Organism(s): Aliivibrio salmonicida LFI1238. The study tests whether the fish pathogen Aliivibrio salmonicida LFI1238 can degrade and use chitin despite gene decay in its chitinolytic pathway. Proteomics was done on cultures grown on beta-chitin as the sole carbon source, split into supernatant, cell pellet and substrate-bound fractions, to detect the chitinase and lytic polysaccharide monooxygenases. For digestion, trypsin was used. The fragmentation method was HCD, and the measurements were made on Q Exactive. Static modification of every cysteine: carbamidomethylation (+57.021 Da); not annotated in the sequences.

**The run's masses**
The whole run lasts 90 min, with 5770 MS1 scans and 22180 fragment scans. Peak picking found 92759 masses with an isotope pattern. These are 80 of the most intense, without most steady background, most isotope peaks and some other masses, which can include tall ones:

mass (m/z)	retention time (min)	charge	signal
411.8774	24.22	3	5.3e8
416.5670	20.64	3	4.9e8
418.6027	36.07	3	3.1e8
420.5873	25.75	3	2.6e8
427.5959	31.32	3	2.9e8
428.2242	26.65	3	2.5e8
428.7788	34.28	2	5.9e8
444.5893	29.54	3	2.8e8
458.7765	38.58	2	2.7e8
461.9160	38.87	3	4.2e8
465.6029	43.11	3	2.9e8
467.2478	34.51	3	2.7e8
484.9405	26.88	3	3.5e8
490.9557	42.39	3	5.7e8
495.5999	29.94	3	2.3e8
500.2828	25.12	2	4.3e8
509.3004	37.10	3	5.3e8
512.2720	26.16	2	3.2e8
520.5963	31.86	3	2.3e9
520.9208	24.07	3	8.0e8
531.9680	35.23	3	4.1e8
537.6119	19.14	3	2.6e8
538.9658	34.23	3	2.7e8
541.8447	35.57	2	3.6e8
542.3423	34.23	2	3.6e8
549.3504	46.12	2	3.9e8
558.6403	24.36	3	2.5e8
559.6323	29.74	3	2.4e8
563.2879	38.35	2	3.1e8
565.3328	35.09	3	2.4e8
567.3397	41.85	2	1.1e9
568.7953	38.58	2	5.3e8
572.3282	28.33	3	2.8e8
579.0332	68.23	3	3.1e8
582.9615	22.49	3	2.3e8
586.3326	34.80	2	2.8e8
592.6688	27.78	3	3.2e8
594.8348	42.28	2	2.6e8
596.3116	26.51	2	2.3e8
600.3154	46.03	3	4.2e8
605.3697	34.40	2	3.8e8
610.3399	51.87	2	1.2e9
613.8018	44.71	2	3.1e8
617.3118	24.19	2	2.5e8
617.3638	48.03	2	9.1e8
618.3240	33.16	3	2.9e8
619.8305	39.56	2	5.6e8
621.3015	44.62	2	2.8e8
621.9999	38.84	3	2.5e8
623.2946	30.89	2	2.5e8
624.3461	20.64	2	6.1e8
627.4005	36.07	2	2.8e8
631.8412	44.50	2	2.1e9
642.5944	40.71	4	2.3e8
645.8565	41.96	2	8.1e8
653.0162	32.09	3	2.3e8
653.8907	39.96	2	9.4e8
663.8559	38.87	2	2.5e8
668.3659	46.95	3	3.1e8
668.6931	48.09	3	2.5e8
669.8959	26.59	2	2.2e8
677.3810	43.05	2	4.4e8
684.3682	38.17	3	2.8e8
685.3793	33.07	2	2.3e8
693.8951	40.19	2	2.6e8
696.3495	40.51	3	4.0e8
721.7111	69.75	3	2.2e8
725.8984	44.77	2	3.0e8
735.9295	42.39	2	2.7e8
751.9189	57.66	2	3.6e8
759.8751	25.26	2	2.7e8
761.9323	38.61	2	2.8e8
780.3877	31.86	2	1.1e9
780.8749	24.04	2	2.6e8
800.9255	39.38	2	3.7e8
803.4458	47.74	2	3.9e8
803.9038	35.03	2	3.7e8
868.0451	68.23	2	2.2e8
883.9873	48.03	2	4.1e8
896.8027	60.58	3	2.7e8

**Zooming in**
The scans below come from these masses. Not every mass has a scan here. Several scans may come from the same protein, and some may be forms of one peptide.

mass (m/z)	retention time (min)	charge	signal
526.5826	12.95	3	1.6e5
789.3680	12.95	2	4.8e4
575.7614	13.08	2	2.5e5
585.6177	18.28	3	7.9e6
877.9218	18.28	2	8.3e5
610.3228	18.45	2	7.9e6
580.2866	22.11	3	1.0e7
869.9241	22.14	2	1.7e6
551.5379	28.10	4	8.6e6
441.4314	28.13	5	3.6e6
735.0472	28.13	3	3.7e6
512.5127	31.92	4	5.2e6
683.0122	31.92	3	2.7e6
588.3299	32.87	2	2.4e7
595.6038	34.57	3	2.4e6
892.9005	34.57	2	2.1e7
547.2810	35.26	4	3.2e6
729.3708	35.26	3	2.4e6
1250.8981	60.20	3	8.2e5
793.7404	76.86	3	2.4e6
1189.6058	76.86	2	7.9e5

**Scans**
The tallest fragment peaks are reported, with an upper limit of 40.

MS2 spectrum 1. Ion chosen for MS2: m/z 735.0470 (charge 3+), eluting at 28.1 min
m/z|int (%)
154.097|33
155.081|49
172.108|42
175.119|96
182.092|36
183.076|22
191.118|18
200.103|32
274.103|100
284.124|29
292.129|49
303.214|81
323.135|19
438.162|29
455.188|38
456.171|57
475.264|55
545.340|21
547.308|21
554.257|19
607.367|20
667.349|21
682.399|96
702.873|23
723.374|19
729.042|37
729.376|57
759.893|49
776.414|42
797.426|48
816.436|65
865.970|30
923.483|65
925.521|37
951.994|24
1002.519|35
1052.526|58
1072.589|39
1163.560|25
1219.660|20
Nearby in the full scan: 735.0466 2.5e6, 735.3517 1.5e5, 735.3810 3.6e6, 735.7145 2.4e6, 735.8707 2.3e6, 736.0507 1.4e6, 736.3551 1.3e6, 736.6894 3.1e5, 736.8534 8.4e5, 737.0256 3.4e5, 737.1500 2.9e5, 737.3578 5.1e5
Assigned peaks:
mz,ion
172.108,a2
175.119,y1
182.092,b2-H2O
183.076,b2-NH3
200.103,b2
274.103,internal TGD
284.124,b3-NH3
303.214,y2
455.188,b5-H2O
456.171,b5-NH3
545.340,y4
554.257,b6-H2O
667.349,y10²⁺
682.399,y5
702.873,y11²⁺
729.042,precursor-H2O³⁺
729.376,precursor-NH3³⁺
759.893,y12²⁺
797.426,y6
816.436,y13²⁺
865.970,y14²⁺
923.483,y15²⁺
925.521,y7
951.994,y16²⁺
1002.519,y17²⁺
1072.589,y8
1219.660,y9
What it could be:
* QATGDVLNANFFKDHLEKR 99%
Source protein: Metal-dependent carboxypeptidase (VSAL_I1800, B6ENJ5)

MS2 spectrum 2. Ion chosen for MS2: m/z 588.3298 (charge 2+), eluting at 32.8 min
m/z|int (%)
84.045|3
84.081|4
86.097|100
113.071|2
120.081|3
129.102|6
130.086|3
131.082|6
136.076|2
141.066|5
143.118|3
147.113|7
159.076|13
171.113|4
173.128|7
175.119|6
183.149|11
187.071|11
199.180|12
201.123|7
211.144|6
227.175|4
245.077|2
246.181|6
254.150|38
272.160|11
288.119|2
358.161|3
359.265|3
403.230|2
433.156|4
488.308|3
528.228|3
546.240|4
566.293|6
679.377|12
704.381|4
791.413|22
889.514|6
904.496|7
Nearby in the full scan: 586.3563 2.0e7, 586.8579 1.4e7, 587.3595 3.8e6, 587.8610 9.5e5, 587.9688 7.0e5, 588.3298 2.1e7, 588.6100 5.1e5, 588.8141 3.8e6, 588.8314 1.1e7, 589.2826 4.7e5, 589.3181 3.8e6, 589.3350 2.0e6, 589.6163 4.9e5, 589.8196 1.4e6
Assigned peaks:
mz,ion
84.045,imm. E-H2O
84.081,imm. K-NH3
86.097,imm. L/I
129.102,y1-H2O
130.086,y1-NH3
131.082,a2
141.066,b2-H2O
147.113,y1
159.076,b2
173.128,internal SL-CO
199.180,internal LL-CO
201.123,internal SL
227.175,internal LL
245.077,internal DE
246.181,y2
254.150,b3-H2O
272.160,b3
358.161,internal DEL
359.265,y3
433.156,internal STDE
488.308,y4
704.381,y6
791.413,y7
904.496,y8
What it could be:
* ASLLSTDELVK 99%
Source protein: Metal-dependent carboxypeptidase (VSAL_I1800, B6ENJ5)

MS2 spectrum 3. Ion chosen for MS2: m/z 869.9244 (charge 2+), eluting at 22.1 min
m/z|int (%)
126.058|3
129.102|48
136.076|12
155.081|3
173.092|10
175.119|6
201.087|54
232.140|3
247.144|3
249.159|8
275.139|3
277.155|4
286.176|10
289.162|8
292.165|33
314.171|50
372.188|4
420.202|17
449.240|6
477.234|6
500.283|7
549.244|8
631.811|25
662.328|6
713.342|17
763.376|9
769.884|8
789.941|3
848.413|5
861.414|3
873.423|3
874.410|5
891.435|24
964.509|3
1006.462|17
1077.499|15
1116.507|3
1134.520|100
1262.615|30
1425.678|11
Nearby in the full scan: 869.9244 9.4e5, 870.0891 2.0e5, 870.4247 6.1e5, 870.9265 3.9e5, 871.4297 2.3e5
Assigned peaks:
mz,ion
136.076,imm. Y
173.092,a2
175.119,y1
201.087,b2
232.140,y2
249.159,internal IY-CO
277.155,internal IY
286.176,a3
289.162,y3
292.165,internal YK
314.171,b3
372.188,internal KGAD
420.202,y4
449.240,a4
477.234,b4
549.244,y5
631.811,y12²⁺
662.328,y6
713.342,y13²⁺
763.376,y7
769.884,y14²⁺
848.413,b8
861.414,precursor-NH3²⁺
873.423,y8-H2O
874.410,y8-NH3
891.435,y8
1006.462,y9
1077.499,y10
1116.507,y11-H2O
1134.520,y11
1262.615,y12
1425.678,y13
What it could be:
* AEIYKGADQTLEMGGR 99%
Source protein: Major outer membrane protein OmpU (ompU, B6END2)

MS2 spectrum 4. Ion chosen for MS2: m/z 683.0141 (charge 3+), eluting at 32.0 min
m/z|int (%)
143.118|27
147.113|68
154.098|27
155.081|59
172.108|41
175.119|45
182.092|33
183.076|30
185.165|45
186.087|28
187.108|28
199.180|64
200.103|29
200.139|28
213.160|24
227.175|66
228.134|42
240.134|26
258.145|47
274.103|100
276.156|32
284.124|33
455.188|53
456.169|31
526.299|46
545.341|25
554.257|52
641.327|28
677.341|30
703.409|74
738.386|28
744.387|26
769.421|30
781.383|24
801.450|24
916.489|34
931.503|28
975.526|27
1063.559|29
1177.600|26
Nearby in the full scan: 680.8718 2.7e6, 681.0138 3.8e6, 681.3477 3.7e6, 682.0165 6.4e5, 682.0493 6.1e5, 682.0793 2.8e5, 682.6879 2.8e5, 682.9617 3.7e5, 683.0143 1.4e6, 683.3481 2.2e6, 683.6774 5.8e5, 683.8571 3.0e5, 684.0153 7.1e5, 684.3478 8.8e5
Compared with scan 1, the neutral mass is about 156.10 Da lighter. Recurring here: scan 1's b2. Moved by the same mass: that scan's y2 to 147.113 (y1 here), y5 to 526.299 (y4 here), y6 to 641.327 (y5 here), y7 to 769.421 (y6 here), y8 to 916.489 (y7 here).
Assigned peaks:
mz,ion
147.113,y1
172.108,a2
182.092,b2-H2O
183.076,b2-NH3
185.165,internal VL-CO
186.087,internal NA
200.103,b2
200.139,internal LN-CO
213.160,internal VL
228.134,internal LN
258.145,y2-H2O
274.103,internal TGD
276.156,y2
284.124,b3-NH3
455.188,b5-H2O
456.169,b5-NH3
526.299,y4
554.257,b6-H2O
641.327,y5
677.341,precursor-NH3³⁺
738.386,y12²⁺
769.421,y6
781.383,b8-H2O
916.489,y7
1063.559,y8
1177.600,y9
What it could be:
* QATGDVLNANFFKDHLEK 99%
Source protein: Metal-dependent carboxypeptidase (VSAL_I1800, B6ENJ5)

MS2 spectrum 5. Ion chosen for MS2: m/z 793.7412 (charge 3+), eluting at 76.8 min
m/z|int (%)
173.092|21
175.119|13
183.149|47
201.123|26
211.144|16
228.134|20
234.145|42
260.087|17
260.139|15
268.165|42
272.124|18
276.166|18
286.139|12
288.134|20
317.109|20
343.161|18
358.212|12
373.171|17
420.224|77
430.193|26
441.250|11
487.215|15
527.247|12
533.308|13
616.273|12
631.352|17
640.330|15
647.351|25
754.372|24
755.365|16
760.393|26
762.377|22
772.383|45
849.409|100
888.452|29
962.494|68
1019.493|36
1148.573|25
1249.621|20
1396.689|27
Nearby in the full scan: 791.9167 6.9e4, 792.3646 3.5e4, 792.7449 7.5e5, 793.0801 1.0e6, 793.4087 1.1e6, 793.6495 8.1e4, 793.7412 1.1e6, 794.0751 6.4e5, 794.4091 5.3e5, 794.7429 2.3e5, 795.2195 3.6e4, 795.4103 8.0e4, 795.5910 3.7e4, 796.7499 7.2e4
Assigned peaks:
mz,ion
173.092,b2
183.149,internal PI-CO
201.123,internal LS
211.144,internal PI
228.134,internal LN
234.145,y2
260.087,internal SGD
260.139,internal TW-CO
268.165,b3-H2O
286.139,internal GDL
288.134,internal TW
317.109,internal SDN
343.161,internal DLN
358.212,internal PIF
373.171,internal LSGD
420.224,y3
430.193,internal LSDN
527.247,b6-H2O
533.308,y4
640.330,b7-H2O
647.351,y5
754.372,b8-H2O
762.377,y6
772.383,b8
849.409,y7
962.494,y8
1148.573,y9
1249.621,y10
1396.689,y11
What it could be:
* ATLSGDLNPIFTWLSDNIWSK selected as M+1 99%
Source protein: Metal-dependent carboxypeptidase (VSAL_I1800, B6ENJ5)

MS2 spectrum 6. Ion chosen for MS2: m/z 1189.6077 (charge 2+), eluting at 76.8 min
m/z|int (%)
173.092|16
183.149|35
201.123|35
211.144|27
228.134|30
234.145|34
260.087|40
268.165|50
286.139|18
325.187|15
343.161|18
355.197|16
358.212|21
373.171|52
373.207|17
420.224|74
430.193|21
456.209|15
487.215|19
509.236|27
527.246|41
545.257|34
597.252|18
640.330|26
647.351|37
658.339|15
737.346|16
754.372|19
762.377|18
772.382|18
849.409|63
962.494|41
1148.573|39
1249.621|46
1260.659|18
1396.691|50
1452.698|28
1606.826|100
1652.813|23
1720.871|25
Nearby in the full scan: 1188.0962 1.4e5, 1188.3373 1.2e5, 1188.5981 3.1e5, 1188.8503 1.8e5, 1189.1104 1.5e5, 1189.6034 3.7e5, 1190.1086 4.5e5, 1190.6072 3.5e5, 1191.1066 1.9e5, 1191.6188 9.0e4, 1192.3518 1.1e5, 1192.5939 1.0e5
Assigned peaks:
mz,ion
173.092,b2
183.149,internal PI-CO
201.123,internal LS
211.144,internal PI
228.134,internal LN
234.145,y2
260.087,internal SGD
268.165,b3-H2O
286.139,internal GDL
325.187,internal LNP
343.161,internal DLN
355.197,b4-H2O
358.212,internal PIF
373.171,internal LSGD
373.207,b4
420.224,y3
430.193,internal LSDN
527.246,b6-H2O
545.257,b6
640.330,b7-H2O
647.351,y5
658.339,b7
754.372,b8-H2O
762.377,y6
772.382,b8
849.409,y7
962.494,y8
1148.573,y9
1249.621,y10
1396.691,y11
1606.826,y13
1720.871,y14
What it could be:
* ATLSGDLNPIFTWLSDNIWSK 99%
Source protein: Metal-dependent carboxypeptidase (VSAL_I1800, B6ENJ5)

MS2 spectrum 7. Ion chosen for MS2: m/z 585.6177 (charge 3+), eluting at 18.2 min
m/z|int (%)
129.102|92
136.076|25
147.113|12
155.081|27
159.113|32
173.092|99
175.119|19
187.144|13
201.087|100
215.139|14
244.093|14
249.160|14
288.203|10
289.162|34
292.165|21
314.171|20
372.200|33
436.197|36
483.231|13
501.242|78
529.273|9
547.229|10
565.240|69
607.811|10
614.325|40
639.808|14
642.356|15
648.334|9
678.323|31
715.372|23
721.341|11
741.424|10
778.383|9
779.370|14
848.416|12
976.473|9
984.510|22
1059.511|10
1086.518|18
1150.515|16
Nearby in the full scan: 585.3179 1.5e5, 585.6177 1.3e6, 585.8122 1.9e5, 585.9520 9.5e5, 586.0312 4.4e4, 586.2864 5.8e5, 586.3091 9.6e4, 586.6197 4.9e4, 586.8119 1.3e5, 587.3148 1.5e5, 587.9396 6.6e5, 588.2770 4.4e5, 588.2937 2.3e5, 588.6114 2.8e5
Against scan 3, this peptide measures about 16.00 Da heavier. The peaks in common include that scan's b2, b3, b8, y1 and y3. Shifted by that mass: scan 3's y4 to 436.197, y5 to 565.240, y6 to 678.323, y7 to 779.370, y11 to 1150.515.
Assigned peaks:
mz,ion
136.076,imm. Y
173.092,a2
175.119,y1
187.144,internal TL-CO
201.087,b2
215.139,internal TL
244.093,internal DQ
289.162,y3
292.165,internal YK
314.171,b3
372.200,y4-CH4SO
436.197,y4
501.242,y5-CH4SO
547.229,y5-H2O
565.240,y5
607.811,y12-CH4SO²⁺
614.325,y6-CH4SO
639.808,y12²⁺
678.323,y6
715.372,b7-H2O
721.341,y13²⁺
779.370,y7
848.416,b8
976.473,b9
1059.511,b10-H2O
1086.518,y11-CH4SO
1150.515,y11
What it could be:
* AEIYKGADQTLEM[+15.9949]GGR 99%
Source protein: Major outer membrane protein OmpU (ompU, B6END2)

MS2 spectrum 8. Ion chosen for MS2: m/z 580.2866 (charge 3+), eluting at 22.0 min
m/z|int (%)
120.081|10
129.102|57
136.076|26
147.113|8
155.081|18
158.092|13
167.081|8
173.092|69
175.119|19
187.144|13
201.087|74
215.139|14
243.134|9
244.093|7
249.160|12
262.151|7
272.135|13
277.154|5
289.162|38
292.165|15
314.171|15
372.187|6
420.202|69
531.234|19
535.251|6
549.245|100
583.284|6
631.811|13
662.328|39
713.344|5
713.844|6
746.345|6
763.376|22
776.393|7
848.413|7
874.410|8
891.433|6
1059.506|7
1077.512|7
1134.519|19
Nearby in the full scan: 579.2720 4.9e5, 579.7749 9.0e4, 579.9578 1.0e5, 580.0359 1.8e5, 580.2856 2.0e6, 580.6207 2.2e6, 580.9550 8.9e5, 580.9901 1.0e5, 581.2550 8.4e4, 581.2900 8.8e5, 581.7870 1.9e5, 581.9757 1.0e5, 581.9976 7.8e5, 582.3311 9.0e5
The same neutral mass as scan 3, in a different charge state and at about the same time. The peaks in common include scan 3's y4, y5, y6, y7, y8, y11, y12²⁺ and y13²⁺.
Assigned peaks:
mz,ion
136.076,imm. Y
158.092,y1-NH3
173.092,a2
175.119,y1
187.144,internal TL-CO
201.087,b2
215.139,internal TL
243.134,internal EI
244.093,internal DQ
249.160,internal IY-CO
272.135,y3-NH3
277.154,internal IY
289.162,y3
292.165,internal YK
314.171,b3
372.187,internal KGAD
420.202,y4
531.234,y5-H2O
549.245,y5
631.811,y12²⁺
662.328,y6
713.344,y13²⁺
713.844,y13²⁺ isotope
746.345,y7-NH3
763.376,y7
848.413,b8
874.410,y8-NH3
891.433,y8
1059.506,b10-H2O
1077.512,b10
1134.519,y11
What it could be:
* AEIYKGADQTLEMGGR 99%
Source protein: Major outer membrane protein OmpU (ompU, B6END2)

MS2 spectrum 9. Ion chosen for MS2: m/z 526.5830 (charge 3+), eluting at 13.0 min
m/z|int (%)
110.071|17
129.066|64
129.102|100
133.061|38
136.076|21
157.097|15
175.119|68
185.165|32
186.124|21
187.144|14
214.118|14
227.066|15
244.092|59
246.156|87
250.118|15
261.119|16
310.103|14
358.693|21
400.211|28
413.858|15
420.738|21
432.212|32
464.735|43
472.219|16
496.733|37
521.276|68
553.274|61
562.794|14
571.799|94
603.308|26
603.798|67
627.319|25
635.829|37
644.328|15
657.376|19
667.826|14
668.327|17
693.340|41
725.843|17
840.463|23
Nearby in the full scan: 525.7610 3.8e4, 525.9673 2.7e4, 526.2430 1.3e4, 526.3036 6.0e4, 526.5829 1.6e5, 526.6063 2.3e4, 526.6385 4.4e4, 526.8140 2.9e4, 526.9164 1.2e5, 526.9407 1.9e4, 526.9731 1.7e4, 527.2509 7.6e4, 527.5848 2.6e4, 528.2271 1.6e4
Assigned peaks:
mz,ion
129.066,b2
175.119,y1
244.092,b3
246.156,y2
358.693,y7²⁺
400.211,y8-CH4SO²⁺
432.212,y8²⁺
464.735,y9-CH4SO²⁺
496.733,y9²⁺
521.276,y10-CH4SO²⁺
553.274,y10²⁺
571.799,y11-CH4SO²⁺
603.798,y11²⁺
635.829,y12-CH4SO²⁺
667.826,y12²⁺
668.327,y12²⁺ isotope
What it could be:
* GADQTLEM[+15.9949]GGRAEAR 99%
Source protein: Major outer membrane protein OmpU (ompU, B6END2)

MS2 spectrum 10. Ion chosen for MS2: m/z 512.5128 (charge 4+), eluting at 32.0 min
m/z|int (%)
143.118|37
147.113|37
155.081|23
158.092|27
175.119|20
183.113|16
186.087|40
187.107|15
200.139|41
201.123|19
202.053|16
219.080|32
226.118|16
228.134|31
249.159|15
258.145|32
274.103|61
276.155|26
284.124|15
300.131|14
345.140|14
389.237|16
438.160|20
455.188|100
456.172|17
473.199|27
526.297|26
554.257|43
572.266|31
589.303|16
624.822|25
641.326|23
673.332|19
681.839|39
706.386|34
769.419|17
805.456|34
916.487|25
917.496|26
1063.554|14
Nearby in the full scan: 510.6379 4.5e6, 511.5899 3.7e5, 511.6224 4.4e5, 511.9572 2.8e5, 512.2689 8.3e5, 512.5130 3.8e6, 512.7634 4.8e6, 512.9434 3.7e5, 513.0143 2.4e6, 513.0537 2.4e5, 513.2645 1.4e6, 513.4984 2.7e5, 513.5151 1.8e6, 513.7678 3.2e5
The same neutral mass as scan 4, in a different charge state and at about the same time. The peaks in common include that scan's y1, y2, y4, y5, y6, y7 and y8.
Assigned peaks:
mz,ion
147.113,y1
158.092,internal NA-CO
186.087,internal NA
200.139,internal LN-CO
228.134,internal LN
258.145,y2-H2O
274.103,internal TGD
276.155,y2
284.124,b3-NH3
300.131,internal NAN
345.140,internal ATGD
389.237,y3
455.188,b5-H2O
456.172,b5-NH3
473.199,b5
526.297,y4
554.257,b6-H2O
572.266,b6
589.303,y9²⁺
624.822,y10²⁺
641.326,y5
673.332,y11-NH3²⁺
681.839,y11²⁺
769.419,y6
916.487,y7
917.496,y7 isotope
1063.554,y8
What it could be:
* QATGDVLNANFFKDHLEK 99%
Source protein: Metal-dependent carboxypeptidase (VSAL_I1800, B6ENJ5)

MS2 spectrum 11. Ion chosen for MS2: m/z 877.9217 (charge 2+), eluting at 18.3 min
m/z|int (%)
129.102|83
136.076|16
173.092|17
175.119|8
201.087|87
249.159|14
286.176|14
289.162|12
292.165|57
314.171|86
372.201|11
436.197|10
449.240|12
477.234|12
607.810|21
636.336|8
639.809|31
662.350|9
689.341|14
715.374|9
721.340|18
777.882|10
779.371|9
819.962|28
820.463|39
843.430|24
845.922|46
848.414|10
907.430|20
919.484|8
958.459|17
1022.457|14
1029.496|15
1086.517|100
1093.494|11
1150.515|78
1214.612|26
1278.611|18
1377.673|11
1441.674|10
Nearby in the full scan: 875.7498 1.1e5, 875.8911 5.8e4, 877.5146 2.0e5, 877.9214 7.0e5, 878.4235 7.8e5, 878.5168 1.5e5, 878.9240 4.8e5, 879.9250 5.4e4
Same neutral mass as scan 7, in a different charge state and at about the same time. The peaks in common include that scan's b8, y1, y3, y4, y7, y11, y12²⁺ and y13²⁺.
Assigned peaks:
mz,ion
136.076,imm. Y
173.092,a2
175.119,y1
201.087,b2
286.176,a3
289.162,y3
292.165,internal YK
314.171,b3
372.201,y4-CH4SO
436.197,y4
449.240,a4
477.234,b4
607.810,y12-CH4SO²⁺
639.809,y12²⁺
662.350,b6
689.341,y13-CH4SO²⁺
715.374,b7-H2O
721.340,y13²⁺
777.882,y14²⁺
779.371,y7
843.430,y8-CH4SO
845.922,precursor-CH4SO²⁺
848.414,b8
907.430,y8
958.459,b9-H2O
1022.457,y9
1029.496,y10-CH4SO
1086.517,y11-CH4SO
1093.494,y10
1150.515,y11
1214.612,y12-CH4SO
1278.611,y12
1377.673,y13-CH4SO
1441.674,y13
What it could be:
* AEIYKGADQTLEM[+15.9949]GGR 99%
Source protein: Major outer membrane protein OmpU (ompU, B6END2)

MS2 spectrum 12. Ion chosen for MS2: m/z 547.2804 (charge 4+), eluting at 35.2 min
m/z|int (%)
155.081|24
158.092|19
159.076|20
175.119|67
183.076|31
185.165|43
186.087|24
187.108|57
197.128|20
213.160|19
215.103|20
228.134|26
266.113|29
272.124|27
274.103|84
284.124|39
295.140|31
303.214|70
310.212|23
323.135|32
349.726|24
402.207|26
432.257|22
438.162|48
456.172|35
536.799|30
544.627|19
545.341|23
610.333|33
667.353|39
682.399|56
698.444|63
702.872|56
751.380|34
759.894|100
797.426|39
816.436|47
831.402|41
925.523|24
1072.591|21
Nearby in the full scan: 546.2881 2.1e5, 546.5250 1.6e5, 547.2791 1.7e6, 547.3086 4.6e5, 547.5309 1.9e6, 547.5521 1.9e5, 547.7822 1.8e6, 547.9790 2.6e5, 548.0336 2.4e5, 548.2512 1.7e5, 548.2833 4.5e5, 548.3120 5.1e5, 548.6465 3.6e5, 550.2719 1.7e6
Relative to scan 1, the neutral mass is about 17.03 Da lighter. The peaks in common include that scan's y5, y6, y7, y8, y10²⁺, y11²⁺, y12²⁺ and y13²⁺. Moved by the same mass: scan 1's b2 to 183.076.
Assigned peaks:
mz,ion
155.081,a2
158.092,y1-NH3
159.076,internal TG
175.119,y1
183.076,b2
185.165,internal VL-CO
186.087,internal NA
187.108,internal DV-CO
213.160,internal VL
215.103,internal DV
228.134,internal LN
266.113,b3-H2O
272.124,internal GDV
274.103,internal TGD
284.124,b3
303.214,y2
323.135,b4-H2O
432.257,y3
438.162,b5-H2O
456.172,b5
536.799,y8²⁺
544.627,y13³⁺
545.341,y4
610.333,y9²⁺
667.353,y10²⁺
682.399,y5
702.872,y11²⁺
751.380,y12-NH3²⁺
759.894,y12²⁺
797.426,y6
816.436,y13²⁺
925.523,y7
1072.591,y8
What it could be:
* [-17.0265]-QATGDVLNANFFKDHLEKR 99%
Source protein: Metal-dependent carboxypeptidase (VSAL_I1800, B6ENJ5)

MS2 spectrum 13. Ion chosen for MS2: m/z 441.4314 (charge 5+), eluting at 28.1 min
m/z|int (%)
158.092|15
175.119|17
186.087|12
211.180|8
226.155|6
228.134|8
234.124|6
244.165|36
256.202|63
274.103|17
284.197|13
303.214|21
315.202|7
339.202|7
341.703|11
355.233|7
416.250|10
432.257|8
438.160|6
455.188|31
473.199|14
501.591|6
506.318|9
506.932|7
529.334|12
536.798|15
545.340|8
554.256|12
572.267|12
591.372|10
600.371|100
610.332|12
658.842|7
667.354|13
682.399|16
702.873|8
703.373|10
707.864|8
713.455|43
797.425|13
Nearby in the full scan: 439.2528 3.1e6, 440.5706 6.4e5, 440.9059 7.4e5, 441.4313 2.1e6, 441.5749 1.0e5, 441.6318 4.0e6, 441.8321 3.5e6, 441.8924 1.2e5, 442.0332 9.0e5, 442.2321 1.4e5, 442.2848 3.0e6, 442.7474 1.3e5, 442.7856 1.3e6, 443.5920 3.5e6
The same neutral mass as scan 1, in a different charge state and at about the same time. Recurring here: scan 1's y1, y2, y4, y5, y6, y10²⁺ and y11²⁺.
Assigned peaks:
mz,ion
158.092,y1-NH3
175.119,y1
274.103,internal TGD
303.214,y2
341.703,y5²⁺
432.257,y3
455.188,b5-H2O
473.199,b5
506.932,y12³⁺
536.798,y8²⁺
545.340,y4
554.256,b6-H2O
572.267,b6
610.332,y9²⁺
658.842,y10-NH3²⁺
667.354,y10²⁺
682.399,y5
702.873,y11²⁺
703.373,y11²⁺ isotope
797.425,y6
What it could be:
* QATGDVLNANFFKDHLEKR 99%
Source protein: Metal-dependent carboxypeptidase (VSAL_I1800, B6ENJ5)

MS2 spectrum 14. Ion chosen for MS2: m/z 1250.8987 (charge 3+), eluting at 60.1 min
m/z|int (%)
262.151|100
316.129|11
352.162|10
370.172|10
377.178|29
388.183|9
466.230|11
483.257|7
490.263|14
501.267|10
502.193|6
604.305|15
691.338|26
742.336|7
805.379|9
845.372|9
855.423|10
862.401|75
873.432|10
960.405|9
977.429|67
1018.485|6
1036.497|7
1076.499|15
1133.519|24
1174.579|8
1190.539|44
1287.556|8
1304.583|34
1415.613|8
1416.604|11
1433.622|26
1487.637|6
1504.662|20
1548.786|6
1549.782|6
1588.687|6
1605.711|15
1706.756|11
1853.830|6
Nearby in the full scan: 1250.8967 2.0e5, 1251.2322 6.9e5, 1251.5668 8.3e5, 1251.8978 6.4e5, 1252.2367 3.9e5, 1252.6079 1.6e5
Assigned peaks:
mz,ion
262.151,y2
316.129,internal WE
370.172,b4-H2O
377.178,y3
388.183,b4
483.257,b5-H2O
490.263,y4
501.267,b5
502.193,internal WEGE
604.305,y5
691.338,y6
742.336,b8-H2O
805.379,y7
845.372,y8-NH3
855.423,b9-H2O
862.401,y8
873.432,b9
960.405,y9-NH3
977.429,y9
1018.485,b10-H2O
1036.497,b10
1076.499,y10
1133.519,y11
1174.579,b12-H2O
1190.539,y12
1287.556,y13-NH3
1304.583,y13
1415.613,y14-H2O
1416.604,y14-NH3
1433.622,y14
1487.637,y15-NH3
1504.662,y15
1588.687,y16-NH3
1605.711,y16
1706.756,y17
1853.830,y18
What it could be:
* GTTQISDGLYGVGFWEGEFTTAENGGVDGNSNLDSR 99%
Source protein: Major outer membrane protein OmpU (ompU, B6END2)

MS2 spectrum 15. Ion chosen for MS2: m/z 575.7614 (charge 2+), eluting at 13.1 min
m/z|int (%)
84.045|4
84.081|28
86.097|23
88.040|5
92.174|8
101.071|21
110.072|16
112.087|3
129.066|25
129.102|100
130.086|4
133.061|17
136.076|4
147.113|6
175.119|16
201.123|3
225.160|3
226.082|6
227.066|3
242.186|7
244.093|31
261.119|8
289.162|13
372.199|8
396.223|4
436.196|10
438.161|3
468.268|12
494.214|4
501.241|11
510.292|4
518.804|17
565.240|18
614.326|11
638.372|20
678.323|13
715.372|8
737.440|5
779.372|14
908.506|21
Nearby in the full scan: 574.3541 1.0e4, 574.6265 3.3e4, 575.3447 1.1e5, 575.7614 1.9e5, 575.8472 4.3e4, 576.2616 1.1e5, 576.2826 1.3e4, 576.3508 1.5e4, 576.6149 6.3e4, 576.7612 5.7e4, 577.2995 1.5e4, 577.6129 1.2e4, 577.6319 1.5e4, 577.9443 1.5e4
Compared with scan 9, this peptide measures about 427.22 Da lighter. The peaks in common include scan 9's b2, b3 and y1.
Assigned peaks:
mz,ion
84.045,imm. E-H2O
86.097,imm. L/I
88.040,imm. D
101.071,a2
112.087,imm. R-NH3
129.066,b2
175.119,y1
226.082,b3-H2O
244.093,b3
289.162,y3
372.199,y4-CH4SO
436.196,y4
501.241,y5-CH4SO
565.240,y5
614.326,y6-CH4SO
678.323,y6
715.372,y7-CH4SO
779.372,y7
What it could be:
* GADQTLEM[+15.9949]GGR 99%
Source protein: Major outer membrane protein OmpU (ompU, B6END2)
Another precursor seems to contribute: LKGNVGIGHVR, 2+, precursor 575.35. Ions: b2 242.186, y4 468.268, y6 638.372, y7 737.440, y9 908.506

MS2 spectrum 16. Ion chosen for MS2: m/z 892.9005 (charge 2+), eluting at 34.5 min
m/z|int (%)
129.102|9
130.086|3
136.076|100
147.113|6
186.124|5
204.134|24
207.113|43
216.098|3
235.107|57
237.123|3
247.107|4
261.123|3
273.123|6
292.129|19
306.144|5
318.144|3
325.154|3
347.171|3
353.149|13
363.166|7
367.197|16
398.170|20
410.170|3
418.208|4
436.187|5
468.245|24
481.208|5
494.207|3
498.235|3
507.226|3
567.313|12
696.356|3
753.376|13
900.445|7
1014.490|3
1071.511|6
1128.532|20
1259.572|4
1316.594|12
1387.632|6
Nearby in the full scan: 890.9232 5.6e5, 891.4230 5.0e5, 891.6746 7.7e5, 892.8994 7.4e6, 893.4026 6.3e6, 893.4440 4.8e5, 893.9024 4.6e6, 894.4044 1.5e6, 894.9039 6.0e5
Assigned peaks:
mz,ion
129.102,y1-H2O
130.086,y1-NH3
136.076,imm. Y
147.113,y1
186.124,y2-H2O
204.134,y2
207.113,a2
235.107,b2
292.129,internal YAG
306.144,internal AYA
363.166,internal AYAG
367.197,y3
398.170,b3
468.245,y4
567.313,y5
696.356,y6
753.376,y7
900.445,y8
1014.490,y9
1071.511,y10
1128.532,y11
1259.572,y12
1316.594,y13
1387.632,y14
What it could be:
* YAYAGMGGNFGEVTYGK 99%
Source protein: Major outer membrane protein OmpU (ompU, B6END2)

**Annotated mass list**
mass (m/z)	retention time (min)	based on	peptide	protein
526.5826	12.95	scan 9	GADQTLEM[+15.9949]GGRAEAR	ompU
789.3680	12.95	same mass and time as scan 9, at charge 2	GADQTLEM[+15.9949]GGRAEAR	ompU
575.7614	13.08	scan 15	GADQTLEM[+15.9949]GGR	ompU
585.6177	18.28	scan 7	AEIYKGADQTLEM[+15.9949]GGR	ompU
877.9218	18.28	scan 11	AEIYKGADQTLEM[+15.9949]GGR	ompU
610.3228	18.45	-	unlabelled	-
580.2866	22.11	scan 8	AEIYKGADQTLEMGGR	ompU
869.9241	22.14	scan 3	AEIYKGADQTLEMGGR	ompU
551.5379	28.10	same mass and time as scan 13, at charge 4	QATGDVLNANFFKDHLEKR	Metal-dependent carboxypeptidase (B6ENJ5)
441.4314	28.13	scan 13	QATGDVLNANFFKDHLEKR	Metal-dependent carboxypeptidase (B6ENJ5)
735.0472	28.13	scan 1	QATGDVLNANFFKDHLEKR	Metal-dependent carboxypeptidase (B6ENJ5)
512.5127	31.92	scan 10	QATGDVLNANFFKDHLEK	Metal-dependent carboxypeptidase (B6ENJ5)
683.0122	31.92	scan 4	QATGDVLNANFFKDHLEK	Metal-dependent carboxypeptidase (B6ENJ5)
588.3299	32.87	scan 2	ASLLSTDELVK	Metal-dependent carboxypeptidase (B6ENJ5)
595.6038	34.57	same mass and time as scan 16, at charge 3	YAYAGMGGNFGEVTYGK	ompU
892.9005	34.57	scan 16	YAYAGMGGNFGEVTYGK	ompU
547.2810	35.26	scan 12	[-17.0265]-QATGDVLNANFFKDHLEKR	Metal-dependent carboxypeptidase (B6ENJ5)
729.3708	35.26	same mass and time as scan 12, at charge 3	[-17.0265]-QATGDVLNANFFKDHLEKR	Metal-dependent carboxypeptidase (B6ENJ5)
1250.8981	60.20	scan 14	GTTQISDGLYGVGFWEGEFTTAENGGVDGNSNLDSR	ompU
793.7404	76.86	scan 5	ATLSGDLNPIFTWLSDNIWSK selected as M+1	Metal-dependent carboxypeptidase (B6ENJ5)
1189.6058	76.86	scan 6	ATLSGDLNPIFTWLSDNIWSK	Metal-dependent carboxypeptidase (B6ENJ5)

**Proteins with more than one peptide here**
- Scans 1, 2, 4, 5, 6, 10, 12 and 13: 4 peptides of Metal-dependent carboxypeptidase (VSAL_I1800, B6ENJ5). These scans cover residues 441-491 of its 494 residues.
- Scans 3, 7, 8, 9, 11, 14, 15 and 16: 5 peptides of Major outer membrane protein OmpU (ompU, B6END2). These scans cover residues 22-41 and 61-113 of its 333 residues.